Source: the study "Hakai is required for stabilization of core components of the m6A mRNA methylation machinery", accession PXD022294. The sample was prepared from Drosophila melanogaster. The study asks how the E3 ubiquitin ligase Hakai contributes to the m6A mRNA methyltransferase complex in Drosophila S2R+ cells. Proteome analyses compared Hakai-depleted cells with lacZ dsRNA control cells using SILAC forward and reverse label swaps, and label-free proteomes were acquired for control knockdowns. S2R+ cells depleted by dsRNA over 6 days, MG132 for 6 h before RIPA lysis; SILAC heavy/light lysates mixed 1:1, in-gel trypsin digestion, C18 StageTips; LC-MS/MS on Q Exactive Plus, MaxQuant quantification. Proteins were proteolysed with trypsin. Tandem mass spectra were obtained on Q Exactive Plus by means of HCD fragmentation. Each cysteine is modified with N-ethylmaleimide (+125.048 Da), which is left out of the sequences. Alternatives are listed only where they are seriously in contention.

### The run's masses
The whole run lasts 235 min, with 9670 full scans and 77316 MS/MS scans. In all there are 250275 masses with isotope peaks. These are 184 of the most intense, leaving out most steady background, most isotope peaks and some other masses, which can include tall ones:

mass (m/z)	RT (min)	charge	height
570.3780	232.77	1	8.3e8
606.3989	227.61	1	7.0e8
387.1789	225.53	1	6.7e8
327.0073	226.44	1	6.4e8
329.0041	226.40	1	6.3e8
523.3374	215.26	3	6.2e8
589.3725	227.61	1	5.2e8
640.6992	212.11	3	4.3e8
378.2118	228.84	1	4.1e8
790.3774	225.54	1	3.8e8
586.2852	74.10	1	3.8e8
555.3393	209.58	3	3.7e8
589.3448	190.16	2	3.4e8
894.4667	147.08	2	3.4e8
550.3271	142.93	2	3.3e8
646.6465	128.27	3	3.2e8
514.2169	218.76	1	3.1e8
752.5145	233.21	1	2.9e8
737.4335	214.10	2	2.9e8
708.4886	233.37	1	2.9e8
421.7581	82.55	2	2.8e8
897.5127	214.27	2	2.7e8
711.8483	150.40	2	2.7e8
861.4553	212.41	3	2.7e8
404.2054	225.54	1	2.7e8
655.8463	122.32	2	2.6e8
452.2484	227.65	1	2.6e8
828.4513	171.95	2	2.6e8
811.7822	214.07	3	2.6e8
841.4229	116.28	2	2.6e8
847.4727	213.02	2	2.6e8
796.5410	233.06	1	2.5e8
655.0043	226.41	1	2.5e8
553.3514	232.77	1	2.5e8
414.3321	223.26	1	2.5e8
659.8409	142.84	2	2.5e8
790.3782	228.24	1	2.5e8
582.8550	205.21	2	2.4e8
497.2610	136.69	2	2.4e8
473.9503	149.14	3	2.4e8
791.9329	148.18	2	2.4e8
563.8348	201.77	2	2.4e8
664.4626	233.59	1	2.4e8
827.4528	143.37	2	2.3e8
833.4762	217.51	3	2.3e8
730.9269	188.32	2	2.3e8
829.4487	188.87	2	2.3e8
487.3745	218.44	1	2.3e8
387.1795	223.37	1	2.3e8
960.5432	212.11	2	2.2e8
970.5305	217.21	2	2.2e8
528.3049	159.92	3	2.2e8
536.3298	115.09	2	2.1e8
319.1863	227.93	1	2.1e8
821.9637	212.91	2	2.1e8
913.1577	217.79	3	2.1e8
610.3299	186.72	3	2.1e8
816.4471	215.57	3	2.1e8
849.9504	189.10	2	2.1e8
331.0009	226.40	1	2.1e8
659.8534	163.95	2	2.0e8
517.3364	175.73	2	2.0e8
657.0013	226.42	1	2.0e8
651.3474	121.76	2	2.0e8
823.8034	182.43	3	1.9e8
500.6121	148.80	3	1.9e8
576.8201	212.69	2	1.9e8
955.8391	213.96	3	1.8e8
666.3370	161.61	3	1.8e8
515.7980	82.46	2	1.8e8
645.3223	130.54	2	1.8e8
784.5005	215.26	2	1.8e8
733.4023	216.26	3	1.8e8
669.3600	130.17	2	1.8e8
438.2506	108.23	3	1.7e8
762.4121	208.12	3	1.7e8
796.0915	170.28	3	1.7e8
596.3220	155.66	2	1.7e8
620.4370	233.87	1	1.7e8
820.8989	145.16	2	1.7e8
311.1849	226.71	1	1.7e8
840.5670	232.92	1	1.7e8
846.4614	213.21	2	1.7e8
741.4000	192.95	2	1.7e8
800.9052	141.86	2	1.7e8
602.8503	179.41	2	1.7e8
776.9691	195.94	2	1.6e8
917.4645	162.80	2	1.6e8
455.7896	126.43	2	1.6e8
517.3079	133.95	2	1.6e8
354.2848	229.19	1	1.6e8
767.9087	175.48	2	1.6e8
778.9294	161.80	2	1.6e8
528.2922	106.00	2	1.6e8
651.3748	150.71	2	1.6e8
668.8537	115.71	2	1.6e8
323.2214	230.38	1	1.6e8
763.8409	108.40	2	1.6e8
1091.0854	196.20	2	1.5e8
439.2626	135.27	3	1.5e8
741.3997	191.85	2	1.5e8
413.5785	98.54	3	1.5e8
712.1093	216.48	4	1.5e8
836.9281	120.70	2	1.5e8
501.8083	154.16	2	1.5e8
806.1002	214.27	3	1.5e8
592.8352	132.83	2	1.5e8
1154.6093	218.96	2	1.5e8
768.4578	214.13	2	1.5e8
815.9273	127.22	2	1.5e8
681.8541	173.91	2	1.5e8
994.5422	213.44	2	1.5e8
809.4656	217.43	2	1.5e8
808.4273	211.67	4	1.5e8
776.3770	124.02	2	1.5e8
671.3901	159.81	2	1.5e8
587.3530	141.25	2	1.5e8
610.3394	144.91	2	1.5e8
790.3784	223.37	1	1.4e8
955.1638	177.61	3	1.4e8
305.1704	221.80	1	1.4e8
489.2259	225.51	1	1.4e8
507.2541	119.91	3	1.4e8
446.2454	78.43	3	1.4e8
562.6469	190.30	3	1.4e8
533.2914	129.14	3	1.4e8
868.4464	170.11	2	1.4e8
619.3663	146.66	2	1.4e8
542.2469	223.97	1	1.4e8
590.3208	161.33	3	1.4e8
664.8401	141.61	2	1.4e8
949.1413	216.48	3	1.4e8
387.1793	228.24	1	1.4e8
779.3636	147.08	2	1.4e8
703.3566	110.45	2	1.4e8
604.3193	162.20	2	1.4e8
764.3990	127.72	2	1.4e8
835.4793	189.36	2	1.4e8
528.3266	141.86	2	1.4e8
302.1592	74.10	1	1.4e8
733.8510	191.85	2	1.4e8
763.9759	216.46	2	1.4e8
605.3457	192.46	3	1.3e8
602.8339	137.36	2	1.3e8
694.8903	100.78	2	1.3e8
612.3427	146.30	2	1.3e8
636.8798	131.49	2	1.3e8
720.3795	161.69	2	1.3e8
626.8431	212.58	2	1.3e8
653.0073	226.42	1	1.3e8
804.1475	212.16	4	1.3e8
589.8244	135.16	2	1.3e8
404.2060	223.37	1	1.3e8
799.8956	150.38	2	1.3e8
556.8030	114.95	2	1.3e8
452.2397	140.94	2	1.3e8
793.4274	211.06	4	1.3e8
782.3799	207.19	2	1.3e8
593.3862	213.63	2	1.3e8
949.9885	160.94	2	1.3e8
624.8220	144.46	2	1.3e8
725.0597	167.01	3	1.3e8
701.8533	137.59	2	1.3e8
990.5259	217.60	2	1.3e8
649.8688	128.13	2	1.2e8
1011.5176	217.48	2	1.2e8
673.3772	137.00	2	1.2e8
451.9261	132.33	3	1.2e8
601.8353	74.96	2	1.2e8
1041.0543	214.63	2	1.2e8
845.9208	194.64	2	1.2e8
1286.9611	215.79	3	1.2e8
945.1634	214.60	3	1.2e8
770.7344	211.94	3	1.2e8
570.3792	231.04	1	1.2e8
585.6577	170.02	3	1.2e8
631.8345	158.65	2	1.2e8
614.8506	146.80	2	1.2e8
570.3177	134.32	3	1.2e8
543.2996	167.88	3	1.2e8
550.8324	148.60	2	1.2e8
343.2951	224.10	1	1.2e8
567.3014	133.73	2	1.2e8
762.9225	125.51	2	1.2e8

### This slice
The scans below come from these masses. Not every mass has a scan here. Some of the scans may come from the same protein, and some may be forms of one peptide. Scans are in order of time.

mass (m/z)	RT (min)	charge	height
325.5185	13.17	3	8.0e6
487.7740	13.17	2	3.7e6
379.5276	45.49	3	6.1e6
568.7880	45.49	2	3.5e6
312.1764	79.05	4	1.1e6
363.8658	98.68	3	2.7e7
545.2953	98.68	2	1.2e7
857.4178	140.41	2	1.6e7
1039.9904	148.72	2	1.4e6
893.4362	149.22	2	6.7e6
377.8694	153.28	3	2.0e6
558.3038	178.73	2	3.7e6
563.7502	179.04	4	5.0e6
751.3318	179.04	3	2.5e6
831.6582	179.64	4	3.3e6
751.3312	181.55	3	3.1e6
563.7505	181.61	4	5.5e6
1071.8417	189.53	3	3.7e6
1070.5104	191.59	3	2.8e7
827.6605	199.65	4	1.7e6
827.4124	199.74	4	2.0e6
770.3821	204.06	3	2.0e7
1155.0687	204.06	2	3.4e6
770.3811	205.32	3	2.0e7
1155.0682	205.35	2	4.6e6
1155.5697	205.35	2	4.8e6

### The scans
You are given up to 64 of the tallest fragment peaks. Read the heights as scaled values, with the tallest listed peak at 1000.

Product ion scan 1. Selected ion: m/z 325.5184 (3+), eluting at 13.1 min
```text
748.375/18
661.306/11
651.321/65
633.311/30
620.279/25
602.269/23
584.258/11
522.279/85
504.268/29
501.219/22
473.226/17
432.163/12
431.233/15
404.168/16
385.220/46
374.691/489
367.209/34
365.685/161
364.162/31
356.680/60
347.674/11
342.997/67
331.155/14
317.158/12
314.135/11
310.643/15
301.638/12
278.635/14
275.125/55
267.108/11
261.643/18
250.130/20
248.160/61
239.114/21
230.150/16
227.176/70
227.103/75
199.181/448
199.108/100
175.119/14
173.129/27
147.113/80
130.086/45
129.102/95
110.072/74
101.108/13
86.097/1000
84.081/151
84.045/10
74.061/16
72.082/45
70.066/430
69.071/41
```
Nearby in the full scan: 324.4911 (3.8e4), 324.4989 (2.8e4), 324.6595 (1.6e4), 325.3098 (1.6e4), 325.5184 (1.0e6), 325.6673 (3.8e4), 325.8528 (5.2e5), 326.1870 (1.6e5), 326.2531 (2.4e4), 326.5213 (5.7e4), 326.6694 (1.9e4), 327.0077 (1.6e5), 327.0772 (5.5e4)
Marked peaks:
ion	m/z
Imm-P	70.066
y1 2+	74.061
Imm-E-H2O	84.045
Imm-K-NH3	84.081
Imm-L/I	86.097
Imm-K	101.108
Imm-H	110.072
y1-H2O	129.102
y1-NH3	130.086
y1	147.113
PE-CO internal	199.108
a2	199.181
PE internal	227.103
b2	227.176
y2-H2O	230.150
HT internal	239.114
y2	248.160
y6 3+	250.130
y4 2+	261.643
EH internal	267.108
HH internal	275.125
y5-H2O 2+	317.158
PEH internal	364.162
y6-H2O 2+	365.685
y3-H2O	367.209
y6 2+	374.691
y3	385.220
EHH internal	404.168
y7 2+	431.233
PEHH internal	501.219
y4-H2O	504.268
y4	522.279
PEHHT internal	602.269
y5-H2O	633.311
y5	651.321
y6	748.375
First choice: IIPEHHTK, probability 99%

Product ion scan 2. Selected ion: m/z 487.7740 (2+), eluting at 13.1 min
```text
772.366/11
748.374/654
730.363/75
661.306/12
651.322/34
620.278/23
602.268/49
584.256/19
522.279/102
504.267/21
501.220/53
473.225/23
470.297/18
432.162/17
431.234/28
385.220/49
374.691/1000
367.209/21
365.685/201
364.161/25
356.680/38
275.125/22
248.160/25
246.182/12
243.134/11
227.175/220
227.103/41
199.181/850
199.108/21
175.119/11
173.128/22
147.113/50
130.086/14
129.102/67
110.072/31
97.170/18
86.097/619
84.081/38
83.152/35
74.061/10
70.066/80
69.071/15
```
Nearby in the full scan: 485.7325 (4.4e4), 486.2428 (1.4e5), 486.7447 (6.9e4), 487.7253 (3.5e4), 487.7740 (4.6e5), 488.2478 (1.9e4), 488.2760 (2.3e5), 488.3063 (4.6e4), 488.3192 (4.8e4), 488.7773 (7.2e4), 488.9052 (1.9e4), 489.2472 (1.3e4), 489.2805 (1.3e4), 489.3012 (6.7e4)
The same neutral mass as scan 1, at another charge and at about the same time. The peaks in common include scan 1's y1, y2, y3, y4, y5, y6, y6 2+ and y7 2+.
Marked peaks:
ion	m/z
Imm-P	70.066
Imm-T	74.061
Imm-K-NH3	84.081
Imm-L/I	86.097
Imm-H	110.072
y1-H2O	129.102
y1-NH3	130.086
y1	147.113
PE-CO internal	199.108
a2	199.181
PE internal	227.103
b2	227.175
y2	248.160
HH internal	275.125
PEH internal	364.161
y6-H2O 2+	365.685
y3-H2O	367.209
y6 2+	374.691
y3	385.220
y7 2+	431.234
PEHH internal	501.220
y4-H2O	504.267
y4	522.279
PEHHT internal	602.268
y5	651.322
y6-H2O	730.363
y6	748.374
First choice: IIPEHHTK, probability 99%

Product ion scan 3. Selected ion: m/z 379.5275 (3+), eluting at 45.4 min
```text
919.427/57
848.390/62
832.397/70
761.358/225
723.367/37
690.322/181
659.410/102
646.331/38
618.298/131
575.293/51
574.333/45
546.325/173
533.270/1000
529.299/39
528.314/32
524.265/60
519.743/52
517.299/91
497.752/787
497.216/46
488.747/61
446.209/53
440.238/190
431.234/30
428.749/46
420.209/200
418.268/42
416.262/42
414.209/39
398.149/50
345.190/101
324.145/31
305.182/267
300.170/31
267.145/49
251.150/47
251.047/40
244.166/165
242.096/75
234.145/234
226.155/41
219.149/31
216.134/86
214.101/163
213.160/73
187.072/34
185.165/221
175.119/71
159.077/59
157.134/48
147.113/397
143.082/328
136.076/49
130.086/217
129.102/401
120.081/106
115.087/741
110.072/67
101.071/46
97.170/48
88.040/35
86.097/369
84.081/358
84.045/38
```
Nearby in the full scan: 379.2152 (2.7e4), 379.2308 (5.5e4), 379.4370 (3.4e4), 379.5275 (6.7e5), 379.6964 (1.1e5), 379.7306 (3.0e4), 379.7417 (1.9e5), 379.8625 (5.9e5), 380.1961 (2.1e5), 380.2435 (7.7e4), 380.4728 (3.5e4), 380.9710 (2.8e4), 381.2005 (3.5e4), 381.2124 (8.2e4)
Marked peaks:
ion	m/z
Imm-K-NH3	84.081
Imm-D	88.040
a2	115.087
Imm-F	120.081
y1-H2O	129.102
y1-NH3	130.086
b2	143.082
y1	147.113
AS internal	159.077
AD internal	187.072
y2-H2O	216.134
y2	234.145
y3	305.182
b4	414.209
y4	420.209
y8-H2O 2+	431.234
y8 2+	440.238
y9-H2O 2+	488.747
y9 2+	497.752
y10-H2O 2+	524.265
y10 2+	533.270
b6	618.298
y7	723.367
b8	832.397
First choice: AADRFGVDASK, probability 99%

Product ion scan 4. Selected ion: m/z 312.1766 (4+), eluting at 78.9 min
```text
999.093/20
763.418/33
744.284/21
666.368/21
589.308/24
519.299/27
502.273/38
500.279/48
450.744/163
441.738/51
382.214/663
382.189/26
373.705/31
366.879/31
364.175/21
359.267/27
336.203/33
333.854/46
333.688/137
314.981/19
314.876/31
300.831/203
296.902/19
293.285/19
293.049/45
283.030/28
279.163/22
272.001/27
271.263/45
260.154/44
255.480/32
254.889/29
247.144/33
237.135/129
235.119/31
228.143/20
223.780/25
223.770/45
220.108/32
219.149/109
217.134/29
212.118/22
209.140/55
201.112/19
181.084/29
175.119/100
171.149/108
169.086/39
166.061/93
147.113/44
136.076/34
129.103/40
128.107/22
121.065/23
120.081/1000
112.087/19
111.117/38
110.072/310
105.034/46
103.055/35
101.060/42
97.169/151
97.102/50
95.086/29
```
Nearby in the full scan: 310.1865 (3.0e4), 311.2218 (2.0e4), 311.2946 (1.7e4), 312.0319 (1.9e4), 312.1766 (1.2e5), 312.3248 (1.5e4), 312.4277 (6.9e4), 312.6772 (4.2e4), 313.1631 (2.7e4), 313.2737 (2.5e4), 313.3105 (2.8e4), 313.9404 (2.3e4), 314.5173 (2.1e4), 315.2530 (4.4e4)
Marked peaks:
ion	m/z
Imm-H	110.072
Imm-R-NH3	112.087
Imm-F	120.081
y1	175.119
VH-CO internal	209.140
a2	219.149
HP internal	235.119
VH internal	237.135
b2	247.144
y4 2+	260.154
y7 3+	300.831
y5 2+	333.688
y8 3+	333.854
VVH internal	336.203
y9 3+	366.879
y6-NH3 2+	373.705
HPF internal	382.189
y6 2+	382.214
y7-H2O 2+	441.738
y7 2+	450.744
y8 2+	500.279
y4-NH3	502.273
y4	519.299
PFSTR internal	589.308
y5	666.368
y6	763.418
First choice: FVVHPFSTRR, probability 99%

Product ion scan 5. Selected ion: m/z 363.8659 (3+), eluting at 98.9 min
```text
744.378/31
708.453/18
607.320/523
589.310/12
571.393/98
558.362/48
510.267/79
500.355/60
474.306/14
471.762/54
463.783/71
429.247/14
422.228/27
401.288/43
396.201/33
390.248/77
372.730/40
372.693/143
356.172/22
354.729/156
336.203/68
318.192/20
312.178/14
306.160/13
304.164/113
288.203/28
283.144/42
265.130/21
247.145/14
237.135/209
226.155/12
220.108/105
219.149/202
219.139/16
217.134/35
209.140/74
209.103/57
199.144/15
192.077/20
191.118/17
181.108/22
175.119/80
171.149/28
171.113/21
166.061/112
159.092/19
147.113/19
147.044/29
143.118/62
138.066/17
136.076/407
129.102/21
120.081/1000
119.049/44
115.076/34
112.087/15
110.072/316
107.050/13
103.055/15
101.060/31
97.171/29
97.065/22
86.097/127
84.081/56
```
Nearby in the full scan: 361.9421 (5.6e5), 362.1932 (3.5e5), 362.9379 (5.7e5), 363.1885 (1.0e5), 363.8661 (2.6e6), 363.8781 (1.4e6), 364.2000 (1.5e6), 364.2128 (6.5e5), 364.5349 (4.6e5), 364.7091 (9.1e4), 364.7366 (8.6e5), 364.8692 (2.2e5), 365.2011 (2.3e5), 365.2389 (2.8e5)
Relative to scan 4, this peptide measures about 156.10 Da lighter. Shared peaks include scan 4's b2 and y1. Shifted by that mass, divided by the ion's charge: that scan's y5 to 510.267 (y4 here), y6 to 607.320 (y5 here), y6 2+ to 304.164 (y5 2+ here), y7 2+ to 372.693 (y6 2+ here), y8 2+ to 422.228 (y7 2+ here).
Marked peaks:
ion	m/z
Imm-H	110.072
Imm-R-NH3	112.087
Imm-F	120.081
VV-CO internal	171.149
y1	175.119
VV internal	199.144
VH-CO internal	209.140
a2	219.149
VH internal	237.135
b2	247.145
y5 2+	304.164
VVH internal	336.203
y6 2+	372.693
y7 2+	422.228
y8 2+	471.762
y4	510.267
y5-H2O	589.310
y5	607.320
y6	744.378
First choice: FVVHPFSTR, probability 99%

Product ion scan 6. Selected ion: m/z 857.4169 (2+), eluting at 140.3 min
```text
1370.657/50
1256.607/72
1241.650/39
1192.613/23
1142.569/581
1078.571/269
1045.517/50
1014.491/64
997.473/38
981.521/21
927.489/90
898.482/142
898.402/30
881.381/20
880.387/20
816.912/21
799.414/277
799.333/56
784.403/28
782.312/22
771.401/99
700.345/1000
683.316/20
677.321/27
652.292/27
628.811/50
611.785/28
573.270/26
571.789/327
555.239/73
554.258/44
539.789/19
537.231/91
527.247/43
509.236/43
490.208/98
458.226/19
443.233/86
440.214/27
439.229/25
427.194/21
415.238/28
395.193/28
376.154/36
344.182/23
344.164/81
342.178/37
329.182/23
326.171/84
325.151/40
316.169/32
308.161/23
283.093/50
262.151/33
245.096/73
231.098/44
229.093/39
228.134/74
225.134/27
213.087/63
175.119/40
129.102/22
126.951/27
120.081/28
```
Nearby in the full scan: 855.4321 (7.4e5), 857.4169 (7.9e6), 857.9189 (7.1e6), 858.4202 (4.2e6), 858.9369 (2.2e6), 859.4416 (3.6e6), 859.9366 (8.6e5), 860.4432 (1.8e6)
Marked peaks:
ion	m/z
y1	175.119
b2-H2O	213.087
LN internal	228.134
NN internal	229.093
b2	231.098
PM(+15.99) internal	245.096
y2	262.151
b3-H2O	326.171
TLN internal	329.182
LNN internal	342.178
PM(+15.99)V internal	344.164
b3	344.182
LNNP internal	439.229
b4-H2O	440.214
PM(+15.99)VV internal	443.233
b4	458.226
y3	490.208
y9-CH4SO 2+	539.789
b5-H2O	554.258
b5-NH3	555.239
y9 2+	571.789
y10 2+	628.811
b6-NH3	652.292
y11-NH3 2+	677.321
y5-NH3	683.316
y5	700.345
b7-NH3	799.333
y6	799.414
b8-NH3	898.402
y7	898.482
y8-CH4SO	981.521
b9-NH3	997.473
b9	1014.491
y8	1045.517
y9-CH4SO	1078.571
y9	1142.569
y10-CH4SO	1192.613
y10	1256.607
y11	1370.657
First choice: ETLNNPM(+15.99)VVPICSR, probability 99%

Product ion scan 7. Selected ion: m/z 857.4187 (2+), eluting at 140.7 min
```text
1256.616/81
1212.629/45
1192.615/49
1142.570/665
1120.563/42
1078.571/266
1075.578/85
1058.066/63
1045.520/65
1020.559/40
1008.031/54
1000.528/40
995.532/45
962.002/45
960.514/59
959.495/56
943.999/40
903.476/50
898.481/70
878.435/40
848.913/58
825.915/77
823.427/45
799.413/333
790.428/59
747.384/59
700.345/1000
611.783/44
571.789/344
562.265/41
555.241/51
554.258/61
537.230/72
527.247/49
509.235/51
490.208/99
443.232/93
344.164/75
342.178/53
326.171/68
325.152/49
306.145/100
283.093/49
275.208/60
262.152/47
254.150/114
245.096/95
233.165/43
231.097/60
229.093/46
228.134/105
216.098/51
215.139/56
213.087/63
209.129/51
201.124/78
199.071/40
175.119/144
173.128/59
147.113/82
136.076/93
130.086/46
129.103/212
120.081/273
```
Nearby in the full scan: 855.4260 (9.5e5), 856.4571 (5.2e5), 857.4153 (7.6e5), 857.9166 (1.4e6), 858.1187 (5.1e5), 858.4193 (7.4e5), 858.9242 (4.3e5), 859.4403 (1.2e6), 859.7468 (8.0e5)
Same precursor as scan 6 and at about the same time. Shared peaks include scan 6's y3, y5, y6, y7, y8, y9, y9 2+ and y10.
Marked peaks:
ion	m/z
y1	175.119
b2-H2O	213.087
TL internal	215.139
LN internal	228.134
NN internal	229.093
b2	231.097
PM(+15.99) internal	245.096
y2	262.152
b3-H2O	326.171
LNN internal	342.178
PM(+15.99)V internal	344.164
PM(+15.99)VV internal	443.232
y3	490.208
b5-H2O	554.258
b5-NH3	555.241
y9 2+	571.789
y5	700.345
y6	799.413
precursor-NH3 2+	848.913
y7	898.481
y8	1045.520
y9-CH4SO	1078.571
y9	1142.570
y10-CH4SO	1192.615
y10	1256.616
First choice: ETLNNPM(+15.99)VVPICSR, probability 99%

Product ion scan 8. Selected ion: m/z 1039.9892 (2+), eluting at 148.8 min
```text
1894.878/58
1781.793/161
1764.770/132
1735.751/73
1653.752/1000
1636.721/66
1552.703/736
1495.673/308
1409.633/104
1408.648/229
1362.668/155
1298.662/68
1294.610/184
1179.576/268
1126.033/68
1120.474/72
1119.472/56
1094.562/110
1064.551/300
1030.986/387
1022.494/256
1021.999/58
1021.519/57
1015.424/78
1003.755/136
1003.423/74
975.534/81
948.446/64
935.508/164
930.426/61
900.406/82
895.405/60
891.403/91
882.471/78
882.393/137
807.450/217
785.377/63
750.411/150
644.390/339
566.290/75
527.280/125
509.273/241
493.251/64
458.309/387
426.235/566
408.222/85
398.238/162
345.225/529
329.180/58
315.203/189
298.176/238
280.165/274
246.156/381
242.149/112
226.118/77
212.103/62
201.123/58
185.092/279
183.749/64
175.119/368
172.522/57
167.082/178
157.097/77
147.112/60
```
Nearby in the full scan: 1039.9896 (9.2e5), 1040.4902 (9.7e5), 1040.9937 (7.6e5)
Marked peaks:
ion	m/z
a2	157.097
b2-H2O	167.082
y1	175.119
b2	185.092
SL internal	201.123
LQ internal	242.149
y2	246.156
b3-H2O	280.165
b3	298.176
SLQ internal	329.180
y3	345.225
a4	398.238
b4-H2O	408.222
b4	426.235
y4	458.309
b5-H2O	509.273
b5	527.280
b6-H2O	566.290
y5	644.390
b8	785.377
y6	807.450
b9-H2O	882.393
y15 2+	891.403
b9	900.406
y7	935.508
b10	1015.424
precursor-H2O 2+	1030.986
y8	1064.551
y9	1179.576
y10	1294.610
y11	1408.648
y12	1495.673
y13	1552.703
y14-NH3	1636.721
y14	1653.752
y15-NH3	1764.770
y15	1781.793
y16	1894.878
First choice: PSLQTGSNDDEQYWIVAR, probability 99%

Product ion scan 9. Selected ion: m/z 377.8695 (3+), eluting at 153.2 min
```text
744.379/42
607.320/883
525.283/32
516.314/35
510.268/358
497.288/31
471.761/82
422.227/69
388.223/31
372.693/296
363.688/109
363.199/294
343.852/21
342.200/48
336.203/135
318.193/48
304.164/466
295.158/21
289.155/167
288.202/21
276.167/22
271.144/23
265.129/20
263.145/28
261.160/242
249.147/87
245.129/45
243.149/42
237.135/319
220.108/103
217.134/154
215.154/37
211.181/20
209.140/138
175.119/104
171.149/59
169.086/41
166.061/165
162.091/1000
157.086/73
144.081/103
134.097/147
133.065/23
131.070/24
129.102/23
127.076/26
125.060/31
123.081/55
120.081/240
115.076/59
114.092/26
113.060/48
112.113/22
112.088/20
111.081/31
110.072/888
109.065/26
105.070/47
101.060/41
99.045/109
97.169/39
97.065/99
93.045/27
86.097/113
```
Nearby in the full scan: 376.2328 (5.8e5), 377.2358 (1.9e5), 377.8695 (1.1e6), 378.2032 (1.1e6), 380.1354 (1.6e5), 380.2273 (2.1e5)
Compared with scan 5, the neutral mass is about 42.01 Da heavier. Recurring here: that scan's y1, y4, y5, y5 2+, y6, y6 2+, y7 2+ and y8 2+. Moved by the same mass: scan 5's b2 to 289.155.
Marked peaks:
ion	m/z
Imm-H	110.072
Imm-R-NH3	112.088
Imm-F	120.081
a1	162.091
y1	175.119
VH-CO internal	209.140
PF-CO internal	217.134
VH internal	237.135
PF internal	245.129
a2	261.160
b4 2+	263.145
b2-H2O	271.144
y2	276.167
b2	289.155
y5-H2O 2+	295.158
y5 2+	304.164
VVH internal	336.203
y3	363.199
y6-H2O 2+	363.688
y6 2+	372.693
b3	388.223
y7 2+	422.227
y8 2+	471.761
a4	497.288
y4	510.268
b4	525.283
y5	607.320
y6	744.379
First choice: (+42.01)-FVVHPFSTR, probability 80%

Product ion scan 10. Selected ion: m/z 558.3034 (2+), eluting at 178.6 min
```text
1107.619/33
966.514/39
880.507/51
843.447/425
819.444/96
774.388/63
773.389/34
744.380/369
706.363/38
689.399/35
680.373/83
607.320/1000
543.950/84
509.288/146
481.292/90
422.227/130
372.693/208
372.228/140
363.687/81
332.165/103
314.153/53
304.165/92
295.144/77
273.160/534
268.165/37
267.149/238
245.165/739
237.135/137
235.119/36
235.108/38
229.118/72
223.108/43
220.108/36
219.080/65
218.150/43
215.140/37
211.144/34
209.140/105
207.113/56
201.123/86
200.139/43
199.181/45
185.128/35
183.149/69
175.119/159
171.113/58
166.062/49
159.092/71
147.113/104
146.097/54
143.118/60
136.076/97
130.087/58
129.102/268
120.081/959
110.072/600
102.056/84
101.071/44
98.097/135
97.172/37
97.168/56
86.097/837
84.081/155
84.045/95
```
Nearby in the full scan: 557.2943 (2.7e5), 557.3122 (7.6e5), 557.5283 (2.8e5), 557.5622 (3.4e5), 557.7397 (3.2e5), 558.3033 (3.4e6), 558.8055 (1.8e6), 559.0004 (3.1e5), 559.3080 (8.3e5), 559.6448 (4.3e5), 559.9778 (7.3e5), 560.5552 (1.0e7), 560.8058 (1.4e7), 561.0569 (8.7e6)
Relative to scan 5, the neutral mass is about 26.02 Da heavier. Recurring here: scan 5's y1, y5, y5 2+, y6, y6 2+ and y7 2+. Moved by the same mass: that scan's b2 to 273.160.
Marked peaks:
ion	m/z
Imm-H	110.072
Imm-F	120.081
a1	146.097
y1	175.119
FS-CO internal	207.113
VH-CO internal	209.140
FS internal	235.108
HP internal	235.119
VH internal	237.135
a2	245.165
b2	273.160
y5 2+	304.165
y6-H2O 2+	363.687
b3	372.228
y6 2+	372.693
y7 2+	422.227
a4	481.292
b4	509.288
y5	607.320
y6	744.380
y7	843.447
First choice: (+26.02)-FVVHPFSTR, probability 70%

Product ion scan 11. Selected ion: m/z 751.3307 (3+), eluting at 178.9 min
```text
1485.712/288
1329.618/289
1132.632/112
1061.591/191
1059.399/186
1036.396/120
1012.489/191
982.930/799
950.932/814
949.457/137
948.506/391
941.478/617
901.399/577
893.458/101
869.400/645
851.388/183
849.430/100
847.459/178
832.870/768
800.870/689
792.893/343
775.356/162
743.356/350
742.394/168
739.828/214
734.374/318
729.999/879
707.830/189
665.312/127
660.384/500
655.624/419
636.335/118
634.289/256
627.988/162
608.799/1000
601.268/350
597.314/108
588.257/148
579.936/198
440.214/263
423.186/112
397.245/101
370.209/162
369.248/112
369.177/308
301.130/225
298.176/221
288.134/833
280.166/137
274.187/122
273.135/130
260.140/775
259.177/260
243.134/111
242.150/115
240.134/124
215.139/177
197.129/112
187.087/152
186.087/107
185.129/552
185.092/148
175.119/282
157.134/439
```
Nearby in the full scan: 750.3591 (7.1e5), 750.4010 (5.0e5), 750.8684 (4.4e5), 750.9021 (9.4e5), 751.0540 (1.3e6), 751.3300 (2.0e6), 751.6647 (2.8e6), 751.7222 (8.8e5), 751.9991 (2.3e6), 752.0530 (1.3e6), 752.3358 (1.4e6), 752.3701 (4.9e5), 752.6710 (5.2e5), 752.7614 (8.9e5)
Marked peaks:
ion	m/z
y1	175.119
a2	260.140
b2	288.134
b4	588.257
y13 3+	601.268
y9 2+	608.799
y14 3+	655.624
y11-CH4SO 2+	707.830
precursor-CH4SO 3+	729.999
y11 2+	739.828
y5	775.356
y12-CH4SO 2+	800.870
y12 2+	832.870
y13-CH4SO 2+	869.400
y13 2+	901.399
y14-CH4SO 2+	950.932
y14 2+	982.930
b7	1036.396
First choice: TWYHWM(+15.99)DGIRDWCVSR, probability 90%

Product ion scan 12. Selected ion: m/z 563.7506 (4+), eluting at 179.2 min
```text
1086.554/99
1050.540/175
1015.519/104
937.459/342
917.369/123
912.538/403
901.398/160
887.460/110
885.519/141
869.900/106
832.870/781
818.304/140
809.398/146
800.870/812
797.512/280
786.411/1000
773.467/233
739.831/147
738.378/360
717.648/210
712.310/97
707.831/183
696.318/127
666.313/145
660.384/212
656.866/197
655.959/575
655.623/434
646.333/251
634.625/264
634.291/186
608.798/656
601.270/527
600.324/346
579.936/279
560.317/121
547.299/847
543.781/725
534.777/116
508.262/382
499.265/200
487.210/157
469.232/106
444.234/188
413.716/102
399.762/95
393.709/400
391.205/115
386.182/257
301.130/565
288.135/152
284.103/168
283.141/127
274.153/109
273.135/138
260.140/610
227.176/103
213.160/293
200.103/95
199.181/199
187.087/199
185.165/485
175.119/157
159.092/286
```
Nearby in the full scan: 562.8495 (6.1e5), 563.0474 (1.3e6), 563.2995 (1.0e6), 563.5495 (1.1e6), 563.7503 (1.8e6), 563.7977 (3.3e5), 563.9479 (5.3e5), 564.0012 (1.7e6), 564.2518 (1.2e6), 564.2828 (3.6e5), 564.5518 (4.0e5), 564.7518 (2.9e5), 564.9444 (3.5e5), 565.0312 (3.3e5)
The same neutral mass as scan 11, at another charge and at about the same time. Shared peaks include scan 11's b2, y1, y9 2+, y11 2+, y12 2+, y13 2+, y13 3+ and y14 3+.
Marked peaks:
ion	m/z
Imm-W	159.092
y1	175.119
a2	260.140
b2	288.135
WYH internal	487.210
y13 3+	601.270
y9 2+	608.798
y14 3+	655.623
y14 3+ iso1	655.959
y10 2+	666.313
y11-CH4SO 2+	707.831
y15 3+	717.648
y11 2+	739.831
y12-CH4SO 2+	800.870
y12 2+	832.870
y13 2+	901.398
First choice: TWYHWM(+15.99)DGIRDWCVSR, probability 95%

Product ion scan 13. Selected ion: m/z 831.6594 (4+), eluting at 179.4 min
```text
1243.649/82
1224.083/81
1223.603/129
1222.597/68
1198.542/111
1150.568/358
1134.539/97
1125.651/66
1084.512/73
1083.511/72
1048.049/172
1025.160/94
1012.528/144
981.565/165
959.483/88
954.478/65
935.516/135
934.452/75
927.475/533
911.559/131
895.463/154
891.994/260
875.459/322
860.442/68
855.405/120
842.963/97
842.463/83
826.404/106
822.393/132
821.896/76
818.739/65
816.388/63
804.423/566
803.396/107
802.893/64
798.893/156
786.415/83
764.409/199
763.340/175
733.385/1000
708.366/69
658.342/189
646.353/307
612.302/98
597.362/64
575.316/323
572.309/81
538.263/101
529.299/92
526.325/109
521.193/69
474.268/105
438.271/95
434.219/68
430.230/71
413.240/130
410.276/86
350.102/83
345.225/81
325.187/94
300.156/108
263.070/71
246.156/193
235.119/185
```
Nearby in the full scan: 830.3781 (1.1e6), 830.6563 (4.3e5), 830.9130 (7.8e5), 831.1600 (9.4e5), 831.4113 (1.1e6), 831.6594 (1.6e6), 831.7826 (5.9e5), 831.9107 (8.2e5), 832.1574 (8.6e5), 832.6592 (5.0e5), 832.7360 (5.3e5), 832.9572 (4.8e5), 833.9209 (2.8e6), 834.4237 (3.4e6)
Marked peaks:
ion	m/z
DM(+15.99) internal	263.070
EAV internal	300.156
y3	345.225
SDM(+15.99) internal	350.102
b4	430.230
y4	474.268
b5	529.299
y5	575.316
y6	646.353
b6	658.342
y7	733.385
y8-H2O	786.415
y8	804.423
b20 3+	816.388
b14 2+	842.463
b14 2+ iso1	842.963
y9	875.459
b15 2+	891.994
b16 2+	935.516
b9	981.565
b19 2+	1150.568
b20 2+	1224.083
First choice: SKDVVEPLIKPQWYVSCSDM(+15.99)AASATEAVR at M+2, probability 99%

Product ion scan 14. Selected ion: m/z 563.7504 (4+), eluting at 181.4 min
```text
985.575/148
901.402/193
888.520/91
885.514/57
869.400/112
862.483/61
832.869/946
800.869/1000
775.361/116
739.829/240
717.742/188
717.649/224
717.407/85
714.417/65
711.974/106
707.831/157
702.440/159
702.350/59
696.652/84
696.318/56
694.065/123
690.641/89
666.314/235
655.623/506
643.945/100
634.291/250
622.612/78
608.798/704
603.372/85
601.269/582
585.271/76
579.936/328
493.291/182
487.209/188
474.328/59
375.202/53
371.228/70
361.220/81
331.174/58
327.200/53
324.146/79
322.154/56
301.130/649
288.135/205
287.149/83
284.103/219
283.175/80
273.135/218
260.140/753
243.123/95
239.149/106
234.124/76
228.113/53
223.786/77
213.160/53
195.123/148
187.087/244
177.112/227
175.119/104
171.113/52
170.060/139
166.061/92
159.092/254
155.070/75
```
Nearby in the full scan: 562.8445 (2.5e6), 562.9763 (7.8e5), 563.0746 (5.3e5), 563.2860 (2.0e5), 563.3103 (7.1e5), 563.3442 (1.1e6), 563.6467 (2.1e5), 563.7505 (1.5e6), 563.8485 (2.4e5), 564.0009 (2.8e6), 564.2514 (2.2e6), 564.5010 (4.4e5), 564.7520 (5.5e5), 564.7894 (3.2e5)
The same precursor as scan 12, but 2 min later. The peaks in common include that scan's y9 2+, y10 2+, y11 2+, y12 2+, y13 2+, y13 3+, y14 3+ and y15 3+.
Marked peaks:
ion	m/z
Imm-W	159.092
GI internal	171.113
y1	175.119
a2	260.140
YH-CO internal	273.135
b2	288.135
YH internal	301.130
HW internal	324.146
y3	361.220
WYH internal	487.209
y13 3+	601.269
y9 2+	608.798
y14 3+	655.623
y10 2+	666.314
y11-CH4SO 2+	707.831
y15 3+	717.649
y11 2+	739.829
y5	775.361
y12-CH4SO 2+	800.869
y12 2+	832.869
y13-CH4SO 2+	869.400
y13 2+	901.402
First choice: TWYHWM(+15.99)DGIRDWCVSR, probability 99%

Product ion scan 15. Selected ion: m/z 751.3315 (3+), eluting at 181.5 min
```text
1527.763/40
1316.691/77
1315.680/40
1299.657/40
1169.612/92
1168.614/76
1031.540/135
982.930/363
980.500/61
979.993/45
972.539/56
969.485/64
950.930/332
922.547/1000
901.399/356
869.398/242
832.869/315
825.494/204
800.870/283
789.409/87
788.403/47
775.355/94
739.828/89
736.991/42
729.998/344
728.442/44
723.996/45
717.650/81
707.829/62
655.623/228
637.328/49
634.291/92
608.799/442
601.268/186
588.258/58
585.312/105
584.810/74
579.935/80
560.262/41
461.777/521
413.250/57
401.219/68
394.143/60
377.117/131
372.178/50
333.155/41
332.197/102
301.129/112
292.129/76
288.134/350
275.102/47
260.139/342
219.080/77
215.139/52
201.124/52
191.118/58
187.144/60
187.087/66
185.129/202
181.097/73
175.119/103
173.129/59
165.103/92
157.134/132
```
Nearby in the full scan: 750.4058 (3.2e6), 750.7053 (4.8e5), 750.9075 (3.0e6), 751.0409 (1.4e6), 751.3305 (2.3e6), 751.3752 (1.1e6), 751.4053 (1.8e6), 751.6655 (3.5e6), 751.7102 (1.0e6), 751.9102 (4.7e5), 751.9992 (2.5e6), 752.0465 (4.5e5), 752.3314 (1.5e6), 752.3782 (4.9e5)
Same neutral mass as scan 14, in a different charge state and at about the same time. Shared peaks include that scan's y5, y9 2+, y11 2+, y12 2+, y13 2+, y13 3+, y14 3+ and y15 3+.
Marked peaks:
ion	m/z
y1	175.119
a2	260.139
b2	288.134
a4	560.262
b4	588.258
y13 3+	601.268
y9 2+	608.799
y14 3+	655.623
y11-CH4SO 2+	707.829
y15 3+	717.650
precursor-CH4SO 3+	729.998
y11 2+	739.828
y5	775.355
y12-CH4SO 2+	800.870
y12 2+	832.869
y13-CH4SO 2+	869.398
y13 2+	901.399
y14-CH4SO 2+	950.930
y14 2+	982.930
First choice: TWYHWM(+15.99)DGIRDWCVSR, probability 90%

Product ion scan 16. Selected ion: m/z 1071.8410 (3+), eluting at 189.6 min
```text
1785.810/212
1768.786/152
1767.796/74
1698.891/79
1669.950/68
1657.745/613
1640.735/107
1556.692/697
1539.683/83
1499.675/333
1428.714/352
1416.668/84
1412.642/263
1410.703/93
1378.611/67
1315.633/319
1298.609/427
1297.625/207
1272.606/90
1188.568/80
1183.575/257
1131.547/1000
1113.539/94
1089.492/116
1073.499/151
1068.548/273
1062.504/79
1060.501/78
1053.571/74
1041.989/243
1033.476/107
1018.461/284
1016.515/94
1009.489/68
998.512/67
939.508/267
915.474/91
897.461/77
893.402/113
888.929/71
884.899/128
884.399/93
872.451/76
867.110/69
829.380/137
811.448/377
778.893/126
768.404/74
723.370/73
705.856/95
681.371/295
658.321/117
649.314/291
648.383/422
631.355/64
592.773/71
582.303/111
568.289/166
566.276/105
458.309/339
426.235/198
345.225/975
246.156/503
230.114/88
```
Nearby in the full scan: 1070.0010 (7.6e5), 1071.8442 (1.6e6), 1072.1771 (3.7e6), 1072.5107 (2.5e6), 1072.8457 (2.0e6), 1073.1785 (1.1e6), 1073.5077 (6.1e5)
Against scan 8, this peptide measures about 1134.54 Da heavier. Shared peaks include scan 8's y2, y3 and y4.
Marked peaks:
ion	m/z
QT internal	230.114
y2	246.156
y3	345.225
PSLQ internal	426.235
y4	458.309
b10 2+	566.276
PAYHV internal	568.289
b5	582.303
y5-NH3	631.355
y5	648.383
b12-H2O 2+	649.314
b12 2+	658.321
b6	681.371
b13-H2O 2+	705.856
b7	768.404
b14 2+	778.893
y6	811.448
y14 2+	829.380
y15-H2O 2+	884.399
y15-NH3 2+	884.899
y15 2+	893.402
b8-H2O	897.461
b8	915.474
y7	939.508
b9-H2O	998.512
b9	1016.515
y18-NH3 2+	1033.476
y18 2+	1041.989
y8	1068.548
b20 2+	1073.499
b10-H2O	1113.539
b10	1131.547
y9	1183.575
b12-H2O	1297.625
y10	1298.609
b12	1315.633
b24 2+	1378.611
b13-H2O	1410.703
y11	1412.642
b13	1428.714
y12	1499.675
y13-NH3	1539.683
y13	1556.692
y14-NH3	1640.735
y14	1657.745
y15-H2O	1767.796
y15-NH3	1768.786
y15	1785.810
First choice: IPAYHVSFTDPSLQTGSNDDEQYW(+3.99)IVAR, probability 90%

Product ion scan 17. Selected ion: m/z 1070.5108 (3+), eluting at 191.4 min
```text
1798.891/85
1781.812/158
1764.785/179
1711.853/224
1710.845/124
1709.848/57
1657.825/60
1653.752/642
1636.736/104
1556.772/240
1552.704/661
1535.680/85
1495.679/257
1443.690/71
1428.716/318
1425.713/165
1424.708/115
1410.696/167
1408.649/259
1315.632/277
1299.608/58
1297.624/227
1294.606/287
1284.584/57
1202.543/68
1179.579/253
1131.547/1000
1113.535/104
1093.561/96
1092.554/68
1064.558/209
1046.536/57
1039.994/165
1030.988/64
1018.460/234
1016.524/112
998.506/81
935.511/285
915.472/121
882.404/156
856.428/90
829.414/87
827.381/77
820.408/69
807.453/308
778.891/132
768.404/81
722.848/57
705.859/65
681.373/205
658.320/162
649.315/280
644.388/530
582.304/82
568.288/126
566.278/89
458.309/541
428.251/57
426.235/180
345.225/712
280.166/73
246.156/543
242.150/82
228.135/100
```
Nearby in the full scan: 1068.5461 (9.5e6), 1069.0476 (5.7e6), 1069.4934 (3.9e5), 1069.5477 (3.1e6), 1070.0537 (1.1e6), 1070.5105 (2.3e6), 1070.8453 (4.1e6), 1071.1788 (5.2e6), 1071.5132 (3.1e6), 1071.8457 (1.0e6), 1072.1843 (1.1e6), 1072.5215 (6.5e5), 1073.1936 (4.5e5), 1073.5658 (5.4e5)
Against scan 16, the neutral mass is about 3.99 Da lighter. The peaks in common include that scan's b10 2+, b12, b12 2+, b13, b14 2+, y2, y3 and y4. Shifted by that mass: that scan's y5 to 644.388, y6 to 807.453, y7 to 935.511, y8 to 1064.558, y9 to 1179.579.
Marked peaks:
ion	m/z
LQ internal	242.150
y2	246.156
y3	345.225
PSLQ internal	426.235
y4	458.309
b10 2+	566.278
PAYHV internal	568.288
b5	582.304
y5	644.388
b12-H2O 2+	649.315
b12 2+	658.320
b6	681.373
b13-H2O 2+	705.859
b7	768.404
b14 2+	778.891
y6	807.453
b15-H2O 2+	820.408
y14 2+	827.381
b15 2+	829.414
y15-H2O 2+	882.404
b8	915.472
y7	935.511
b9-H2O	998.506
b9	1016.524
y18-H2O 2+	1030.988
y18 2+	1039.994
y8-H2O	1046.536
y8	1064.558
b10-H2O	1113.535
b10	1131.547
y9	1179.579
y10	1294.606
b12-H2O	1297.624
b12	1315.632
y11	1408.649
b13-H2O	1410.696
b13	1428.716
y12	1495.679
y13-NH3	1535.680
y13	1552.704
b14	1556.772
y14-NH3	1636.736
y14	1653.752
b15	1657.825
y15-NH3	1764.785
y15	1781.812
First choice: IPAYHVSFTDPSLQTGSNDDEQYWIVAR, probability 99%

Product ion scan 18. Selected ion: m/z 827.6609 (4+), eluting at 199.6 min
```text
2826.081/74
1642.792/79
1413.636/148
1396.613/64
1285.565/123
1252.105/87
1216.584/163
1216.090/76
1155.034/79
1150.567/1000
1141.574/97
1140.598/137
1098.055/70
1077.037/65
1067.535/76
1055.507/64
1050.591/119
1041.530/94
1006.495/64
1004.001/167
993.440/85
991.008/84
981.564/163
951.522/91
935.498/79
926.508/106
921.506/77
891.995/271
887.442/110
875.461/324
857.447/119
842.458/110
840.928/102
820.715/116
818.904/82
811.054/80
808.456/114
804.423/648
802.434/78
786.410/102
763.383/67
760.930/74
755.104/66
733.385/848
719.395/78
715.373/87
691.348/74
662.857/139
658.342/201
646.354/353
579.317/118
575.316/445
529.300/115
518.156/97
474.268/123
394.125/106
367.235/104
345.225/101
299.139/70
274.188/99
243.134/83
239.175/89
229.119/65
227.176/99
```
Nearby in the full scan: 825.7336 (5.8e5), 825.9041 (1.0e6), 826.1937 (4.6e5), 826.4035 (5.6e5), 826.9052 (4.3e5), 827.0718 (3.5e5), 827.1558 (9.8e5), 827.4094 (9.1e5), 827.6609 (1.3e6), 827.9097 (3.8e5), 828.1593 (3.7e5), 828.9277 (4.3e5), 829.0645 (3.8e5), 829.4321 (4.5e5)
Marked peaks:
ion	m/z
LI internal	227.176
VE internal	229.119
y2	274.188
y3	345.225
y4	474.268
SCSD internal	518.156
b5	529.300
y5	575.316
y6	646.354
b6	658.342
y7-H2O	715.373
y7	733.385
b13 2+	760.930
y8-H2O	786.410
y8	804.423
b14 2+	842.458
y9-H2O	857.447
y9	875.461
b15 2+	891.995
b16-H2O 2+	926.508
b9	981.564
y10	1006.495
b19-H2O 2+	1141.574
b19 2+	1150.567
b20 2+	1216.090
b20 2+ iso1	1216.584
First choice: SKDVVEPLIKPQWYVSCSDMAASATEAVR at M+2, probability 99%

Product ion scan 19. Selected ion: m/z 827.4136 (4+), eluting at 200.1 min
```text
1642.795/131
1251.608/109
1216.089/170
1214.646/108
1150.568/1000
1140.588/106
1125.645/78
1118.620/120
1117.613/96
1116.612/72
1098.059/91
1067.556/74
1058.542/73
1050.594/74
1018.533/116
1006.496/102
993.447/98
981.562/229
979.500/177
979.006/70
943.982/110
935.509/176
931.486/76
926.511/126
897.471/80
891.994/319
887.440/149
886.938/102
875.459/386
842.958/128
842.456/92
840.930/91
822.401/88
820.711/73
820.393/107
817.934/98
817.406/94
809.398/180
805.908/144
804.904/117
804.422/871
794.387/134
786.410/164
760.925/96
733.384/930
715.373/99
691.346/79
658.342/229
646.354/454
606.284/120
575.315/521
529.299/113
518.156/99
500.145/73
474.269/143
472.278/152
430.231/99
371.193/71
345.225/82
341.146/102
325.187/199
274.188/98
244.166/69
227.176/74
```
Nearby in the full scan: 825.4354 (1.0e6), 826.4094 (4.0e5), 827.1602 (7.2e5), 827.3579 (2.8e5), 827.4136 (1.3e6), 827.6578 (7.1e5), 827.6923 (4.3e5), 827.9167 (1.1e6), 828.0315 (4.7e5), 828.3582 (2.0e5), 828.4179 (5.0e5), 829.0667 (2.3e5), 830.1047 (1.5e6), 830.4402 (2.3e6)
Marked peaks:
ion	m/z
LI internal	227.176
y2	274.188
y3	345.225
b4	430.231
y4	474.269
SCSD internal	518.156
b5	529.299
y5	575.315
y6	646.354
b6	658.342
y7-H2O	715.373
y7	733.384
b13 2+	760.925
y8-H2O	786.410
y8	804.422
b14 2+	842.456
b14 2+ iso1	842.958
y9	875.459
b15 2+	891.994
b16-H2O 2+	926.511
b16 2+	935.509
b9	981.562
y10	1006.496
b19 2+	1150.568
b20 2+	1216.089
b21 2+	1251.608
First choice: SKDVVEPLIKPQWYVSCSDMAASATEAVR at M+1, probability 99%

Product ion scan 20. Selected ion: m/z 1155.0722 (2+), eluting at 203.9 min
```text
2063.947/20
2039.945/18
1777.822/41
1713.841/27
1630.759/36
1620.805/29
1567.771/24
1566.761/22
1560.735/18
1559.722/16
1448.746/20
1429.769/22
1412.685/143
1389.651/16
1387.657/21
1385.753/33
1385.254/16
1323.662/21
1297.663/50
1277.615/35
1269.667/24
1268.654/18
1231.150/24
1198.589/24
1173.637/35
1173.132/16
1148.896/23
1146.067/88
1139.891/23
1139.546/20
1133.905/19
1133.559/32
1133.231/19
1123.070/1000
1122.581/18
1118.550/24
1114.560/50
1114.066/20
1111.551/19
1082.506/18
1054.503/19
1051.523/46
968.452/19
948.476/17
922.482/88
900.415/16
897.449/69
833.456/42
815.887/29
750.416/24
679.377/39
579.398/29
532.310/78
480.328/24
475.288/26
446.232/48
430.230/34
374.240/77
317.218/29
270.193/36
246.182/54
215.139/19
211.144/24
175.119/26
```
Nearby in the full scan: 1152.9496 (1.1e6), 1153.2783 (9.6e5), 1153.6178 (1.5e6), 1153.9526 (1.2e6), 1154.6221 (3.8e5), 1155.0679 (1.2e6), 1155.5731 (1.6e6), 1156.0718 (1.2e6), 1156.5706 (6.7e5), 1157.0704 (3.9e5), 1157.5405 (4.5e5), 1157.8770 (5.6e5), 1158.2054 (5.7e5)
Marked peaks:
ion	m/z
y2	246.182
b2	270.193
y3	317.218
y4	374.240
y5	475.288
b4	480.328
y6	532.310
b5	579.398
y7	679.377
y8	750.416
b13 2+	815.887
y9-CH4SO	833.456
y9	897.449
b7	922.482
y10-CH4SO	948.476
b16 2+	968.452
b8	1051.523
y11	1111.551
precursor-CH4SO 2+	1123.070
precursor-H2O 2+	1146.067
b9	1198.589
a10	1269.667
b10	1297.663
y13-CH4SO	1323.662
y13	1387.657
b11	1412.685
b12	1559.722
b12 iso1	1560.735
b13-CH4SO	1566.761
b13-CH4SO iso1	1567.771
b13	1630.759
b14-CH4SO	1713.841
b14	1777.822
y18	2039.945
b18	2063.947
First choice: RLPIVCDEFVDM(+15.99)AFGTGAVK, probability 99%

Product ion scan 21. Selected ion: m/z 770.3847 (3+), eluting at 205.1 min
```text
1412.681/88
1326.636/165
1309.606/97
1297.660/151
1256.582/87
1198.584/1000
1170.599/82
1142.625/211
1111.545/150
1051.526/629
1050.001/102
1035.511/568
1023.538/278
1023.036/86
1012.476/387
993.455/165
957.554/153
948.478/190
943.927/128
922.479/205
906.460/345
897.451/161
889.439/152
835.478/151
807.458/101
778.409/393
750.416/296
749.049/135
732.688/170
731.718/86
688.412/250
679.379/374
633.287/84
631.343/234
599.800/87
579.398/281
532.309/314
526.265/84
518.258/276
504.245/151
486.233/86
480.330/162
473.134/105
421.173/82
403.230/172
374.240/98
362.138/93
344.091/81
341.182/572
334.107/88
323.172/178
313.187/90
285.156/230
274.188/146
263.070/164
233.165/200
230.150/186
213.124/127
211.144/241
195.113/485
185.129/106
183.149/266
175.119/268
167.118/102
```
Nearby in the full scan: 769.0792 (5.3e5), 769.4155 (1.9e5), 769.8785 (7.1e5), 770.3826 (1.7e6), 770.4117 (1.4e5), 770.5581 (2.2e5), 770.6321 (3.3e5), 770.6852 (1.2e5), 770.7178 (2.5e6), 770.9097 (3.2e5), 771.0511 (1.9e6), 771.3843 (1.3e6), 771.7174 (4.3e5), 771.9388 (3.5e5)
Same neutral mass as scan 20, in a different charge state. Shared peaks include that scan's b10, b11, y4, y6, y7, y8, y9 and y11.
Marked peaks:
ion	m/z
b3-H2O 2+	175.119
DM(+15.99)A internal	334.107
VDM(+15.99) internal	362.138
y4	374.240
CDE internal	473.134
b4	480.330
b8 2+	526.265
y6	532.309
b5	579.398
b9 2+	599.800
y7	679.379
precursor-CH4SO 3+	749.049
y8	750.416
b6	807.458
y9	897.451
b7	922.479
y10-CH4SO	948.478
y10	1012.476
b8	1051.526
y11	1111.545
a9	1170.599
b9	1198.584
b10	1297.660
b11	1412.681
First choice: RLPIVCDEFVDM(+15.99)AFGTGAVK, probability 99%

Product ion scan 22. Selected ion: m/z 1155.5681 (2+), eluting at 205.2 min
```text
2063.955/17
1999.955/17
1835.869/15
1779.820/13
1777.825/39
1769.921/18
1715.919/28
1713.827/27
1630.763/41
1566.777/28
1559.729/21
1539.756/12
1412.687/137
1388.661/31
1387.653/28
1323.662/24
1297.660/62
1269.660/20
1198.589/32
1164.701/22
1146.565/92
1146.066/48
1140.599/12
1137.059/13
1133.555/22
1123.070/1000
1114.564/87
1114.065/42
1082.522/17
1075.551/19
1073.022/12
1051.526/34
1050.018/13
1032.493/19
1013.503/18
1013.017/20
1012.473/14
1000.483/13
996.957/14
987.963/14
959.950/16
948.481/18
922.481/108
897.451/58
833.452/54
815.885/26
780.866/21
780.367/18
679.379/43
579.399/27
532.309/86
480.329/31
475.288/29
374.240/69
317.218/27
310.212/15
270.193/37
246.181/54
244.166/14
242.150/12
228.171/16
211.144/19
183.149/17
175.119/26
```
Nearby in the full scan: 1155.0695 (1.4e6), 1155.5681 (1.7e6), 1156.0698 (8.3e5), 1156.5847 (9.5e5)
Marked peaks:
ion	m/z
LP-CO internal	183.149
LP internal	211.144
y2-H2O	228.171
y2	246.181
b2	270.193
PIV internal	310.212
y3	317.218
y4	374.240
y5	475.288
b4	480.329
y6	532.309
b5	579.399
y7	679.379
b12 2+	780.367
b12 2+ iso1	780.866
b13 2+	815.885
y9-CH4SO	833.452
y9	897.451
b7	922.481
y10-CH4SO	948.481
b17-H2O 2+	987.963
b17 2+	996.957
y10	1012.473
b18 2+	1032.493
b8	1051.526
precursor-CH4SO 2+	1123.070
precursor-H2O 2+	1146.066
precursor-NH3 2+	1146.565
b9	1198.589
a10	1269.660
b10	1297.660
y13-CH4SO	1323.662
y13	1387.653
y13 iso1	1388.661
b11	1412.687
b12	1559.729
b13	1630.763
b14-CH4SO	1713.827
b14	1777.825
b18-CH4SO	1999.955
b18	2063.955
First choice: RLPIVCDEFVDM(+15.99)AFGTGAVK at M+1, probability 99%

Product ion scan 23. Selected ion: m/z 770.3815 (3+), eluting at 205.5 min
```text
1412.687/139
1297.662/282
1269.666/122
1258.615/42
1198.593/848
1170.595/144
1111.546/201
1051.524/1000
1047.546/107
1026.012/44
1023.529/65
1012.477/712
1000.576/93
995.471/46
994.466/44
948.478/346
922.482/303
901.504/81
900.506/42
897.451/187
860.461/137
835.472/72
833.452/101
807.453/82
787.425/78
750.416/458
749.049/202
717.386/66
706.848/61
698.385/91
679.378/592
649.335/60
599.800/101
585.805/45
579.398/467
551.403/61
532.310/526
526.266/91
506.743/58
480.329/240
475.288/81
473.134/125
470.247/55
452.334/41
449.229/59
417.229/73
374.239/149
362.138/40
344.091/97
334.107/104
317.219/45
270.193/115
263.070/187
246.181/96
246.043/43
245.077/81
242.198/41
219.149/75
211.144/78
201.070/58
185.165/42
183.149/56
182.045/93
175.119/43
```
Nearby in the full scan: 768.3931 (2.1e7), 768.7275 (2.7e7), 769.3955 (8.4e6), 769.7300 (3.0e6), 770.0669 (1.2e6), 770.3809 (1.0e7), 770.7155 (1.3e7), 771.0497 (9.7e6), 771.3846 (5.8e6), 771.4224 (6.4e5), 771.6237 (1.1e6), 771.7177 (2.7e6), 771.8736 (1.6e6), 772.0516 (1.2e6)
The same neutral mass as scan 20, in a different charge state, but 2 min later. Shared peaks include that scan's y3, y4, y5, y6, y7, y8, y9 and y11.
Marked peaks:
ion	m/z
b3-H2O 2+	175.119
LP-CO internal	183.149
LP internal	211.144
a2	242.198
DE internal	245.077
y2	246.181
DM(+15.99) internal	263.070
b2	270.193
y3	317.219
DM(+15.99)A internal	334.107
CD internal	344.091
VDM(+15.99) internal	362.138
y4	374.239
y9-CH4SO 2+	417.229
y9 2+	449.229
a4	452.334
CDE internal	473.134
y5	475.288
b4	480.329
y10 2+	506.743
b8 2+	526.266
y6	532.310
a5	551.403
b5	579.398
b9 2+	599.800
b10 2+	649.335
y7	679.378
b11 2+	706.848
precursor-CH4SO 3+	749.049
y8	750.416
b6	807.453
y9-CH4SO	833.452
y9	897.451
b7	922.482
y10-CH4SO	948.478
y10-H2O	994.466
y10-H2O iso1	995.471
y10	1012.477
a8	1023.529
y11-CH4SO	1047.546
b8	1051.524
y11	1111.546
a9	1170.595
b9	1198.593
y12	1258.615
a10	1269.666
b10	1297.662
b11	1412.687
First choice: RLPIVCDEFVDM(+15.99)AFGTGAVK, probability 99%

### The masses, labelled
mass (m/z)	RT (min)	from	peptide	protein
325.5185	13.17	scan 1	IIPEHHTK	ValRS
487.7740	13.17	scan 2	IIPEHHTK	ValRS
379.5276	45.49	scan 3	AADRFGVDASK	ValRS
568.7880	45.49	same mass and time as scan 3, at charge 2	AADRFGVDASK	ValRS
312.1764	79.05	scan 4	FVVHPFSTRR	ValRS
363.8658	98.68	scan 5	FVVHPFSTR	ValRS
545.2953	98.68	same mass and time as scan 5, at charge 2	FVVHPFSTR	ValRS
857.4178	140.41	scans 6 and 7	ETLNNPM(+15.99)VVPICSR	ValRS
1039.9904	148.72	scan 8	PSLQTGSNDDEQYWIVAR	ValRS
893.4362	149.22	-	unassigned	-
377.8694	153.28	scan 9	(+42.01)-FVVHPFSTR (uncertain)	ValRS, if the peptide is right
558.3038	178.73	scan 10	(+26.02)-FVVHPFSTR (uncertain)	ValRS, if the peptide is right
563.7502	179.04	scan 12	TWYHWM(+15.99)DGIRDWCVSR	ValRS
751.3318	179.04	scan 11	TWYHWM(+15.99)DGIRDWCVSR	ValRS
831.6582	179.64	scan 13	SKDVVEPLIKPQWYVSCSDM(+15.99)AASATEAVR at M+2	ValRS
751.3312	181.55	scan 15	TWYHWM(+15.99)DGIRDWCVSR	ValRS
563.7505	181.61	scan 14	TWYHWM(+15.99)DGIRDWCVSR	ValRS
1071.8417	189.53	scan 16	IPAYHVSFTDPSLQTGSNDDEQYW(+3.99)IVAR	ValRS
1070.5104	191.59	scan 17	IPAYHVSFTDPSLQTGSNDDEQYWIVAR	ValRS
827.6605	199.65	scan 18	SKDVVEPLIKPQWYVSCSDMAASATEAVR at M+2	ValRS
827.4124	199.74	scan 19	SKDVVEPLIKPQWYVSCSDMAASATEAVR at M+1	ValRS
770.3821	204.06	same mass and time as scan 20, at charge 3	RLPIVCDEFVDM(+15.99)AFGTGAVK	ValRS
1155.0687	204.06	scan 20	RLPIVCDEFVDM(+15.99)AFGTGAVK	ValRS
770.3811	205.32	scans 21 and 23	RLPIVCDEFVDM(+15.99)AFGTGAVK	ValRS
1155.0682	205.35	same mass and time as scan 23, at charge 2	RLPIVCDEFVDM(+15.99)AFGTGAVK	ValRS
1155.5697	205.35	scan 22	RLPIVCDEFVDM(+15.99)AFGTGAVK at M+1	ValRS

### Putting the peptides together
- Scans 1, 2, 3, 4, 5, 6, 7, 8, 11, 12, 13, 14, 15, 16, 17, 18, 19, 20, 21, 22 and 23: 10 peptides of Valine--tRNA ligase (ValRS, Q960E6). These scans cover residues 355-383, 444-486, 492-515, 523-550 and 559-569 of its 1049 residues. Scans 9 and 10 may belong here too.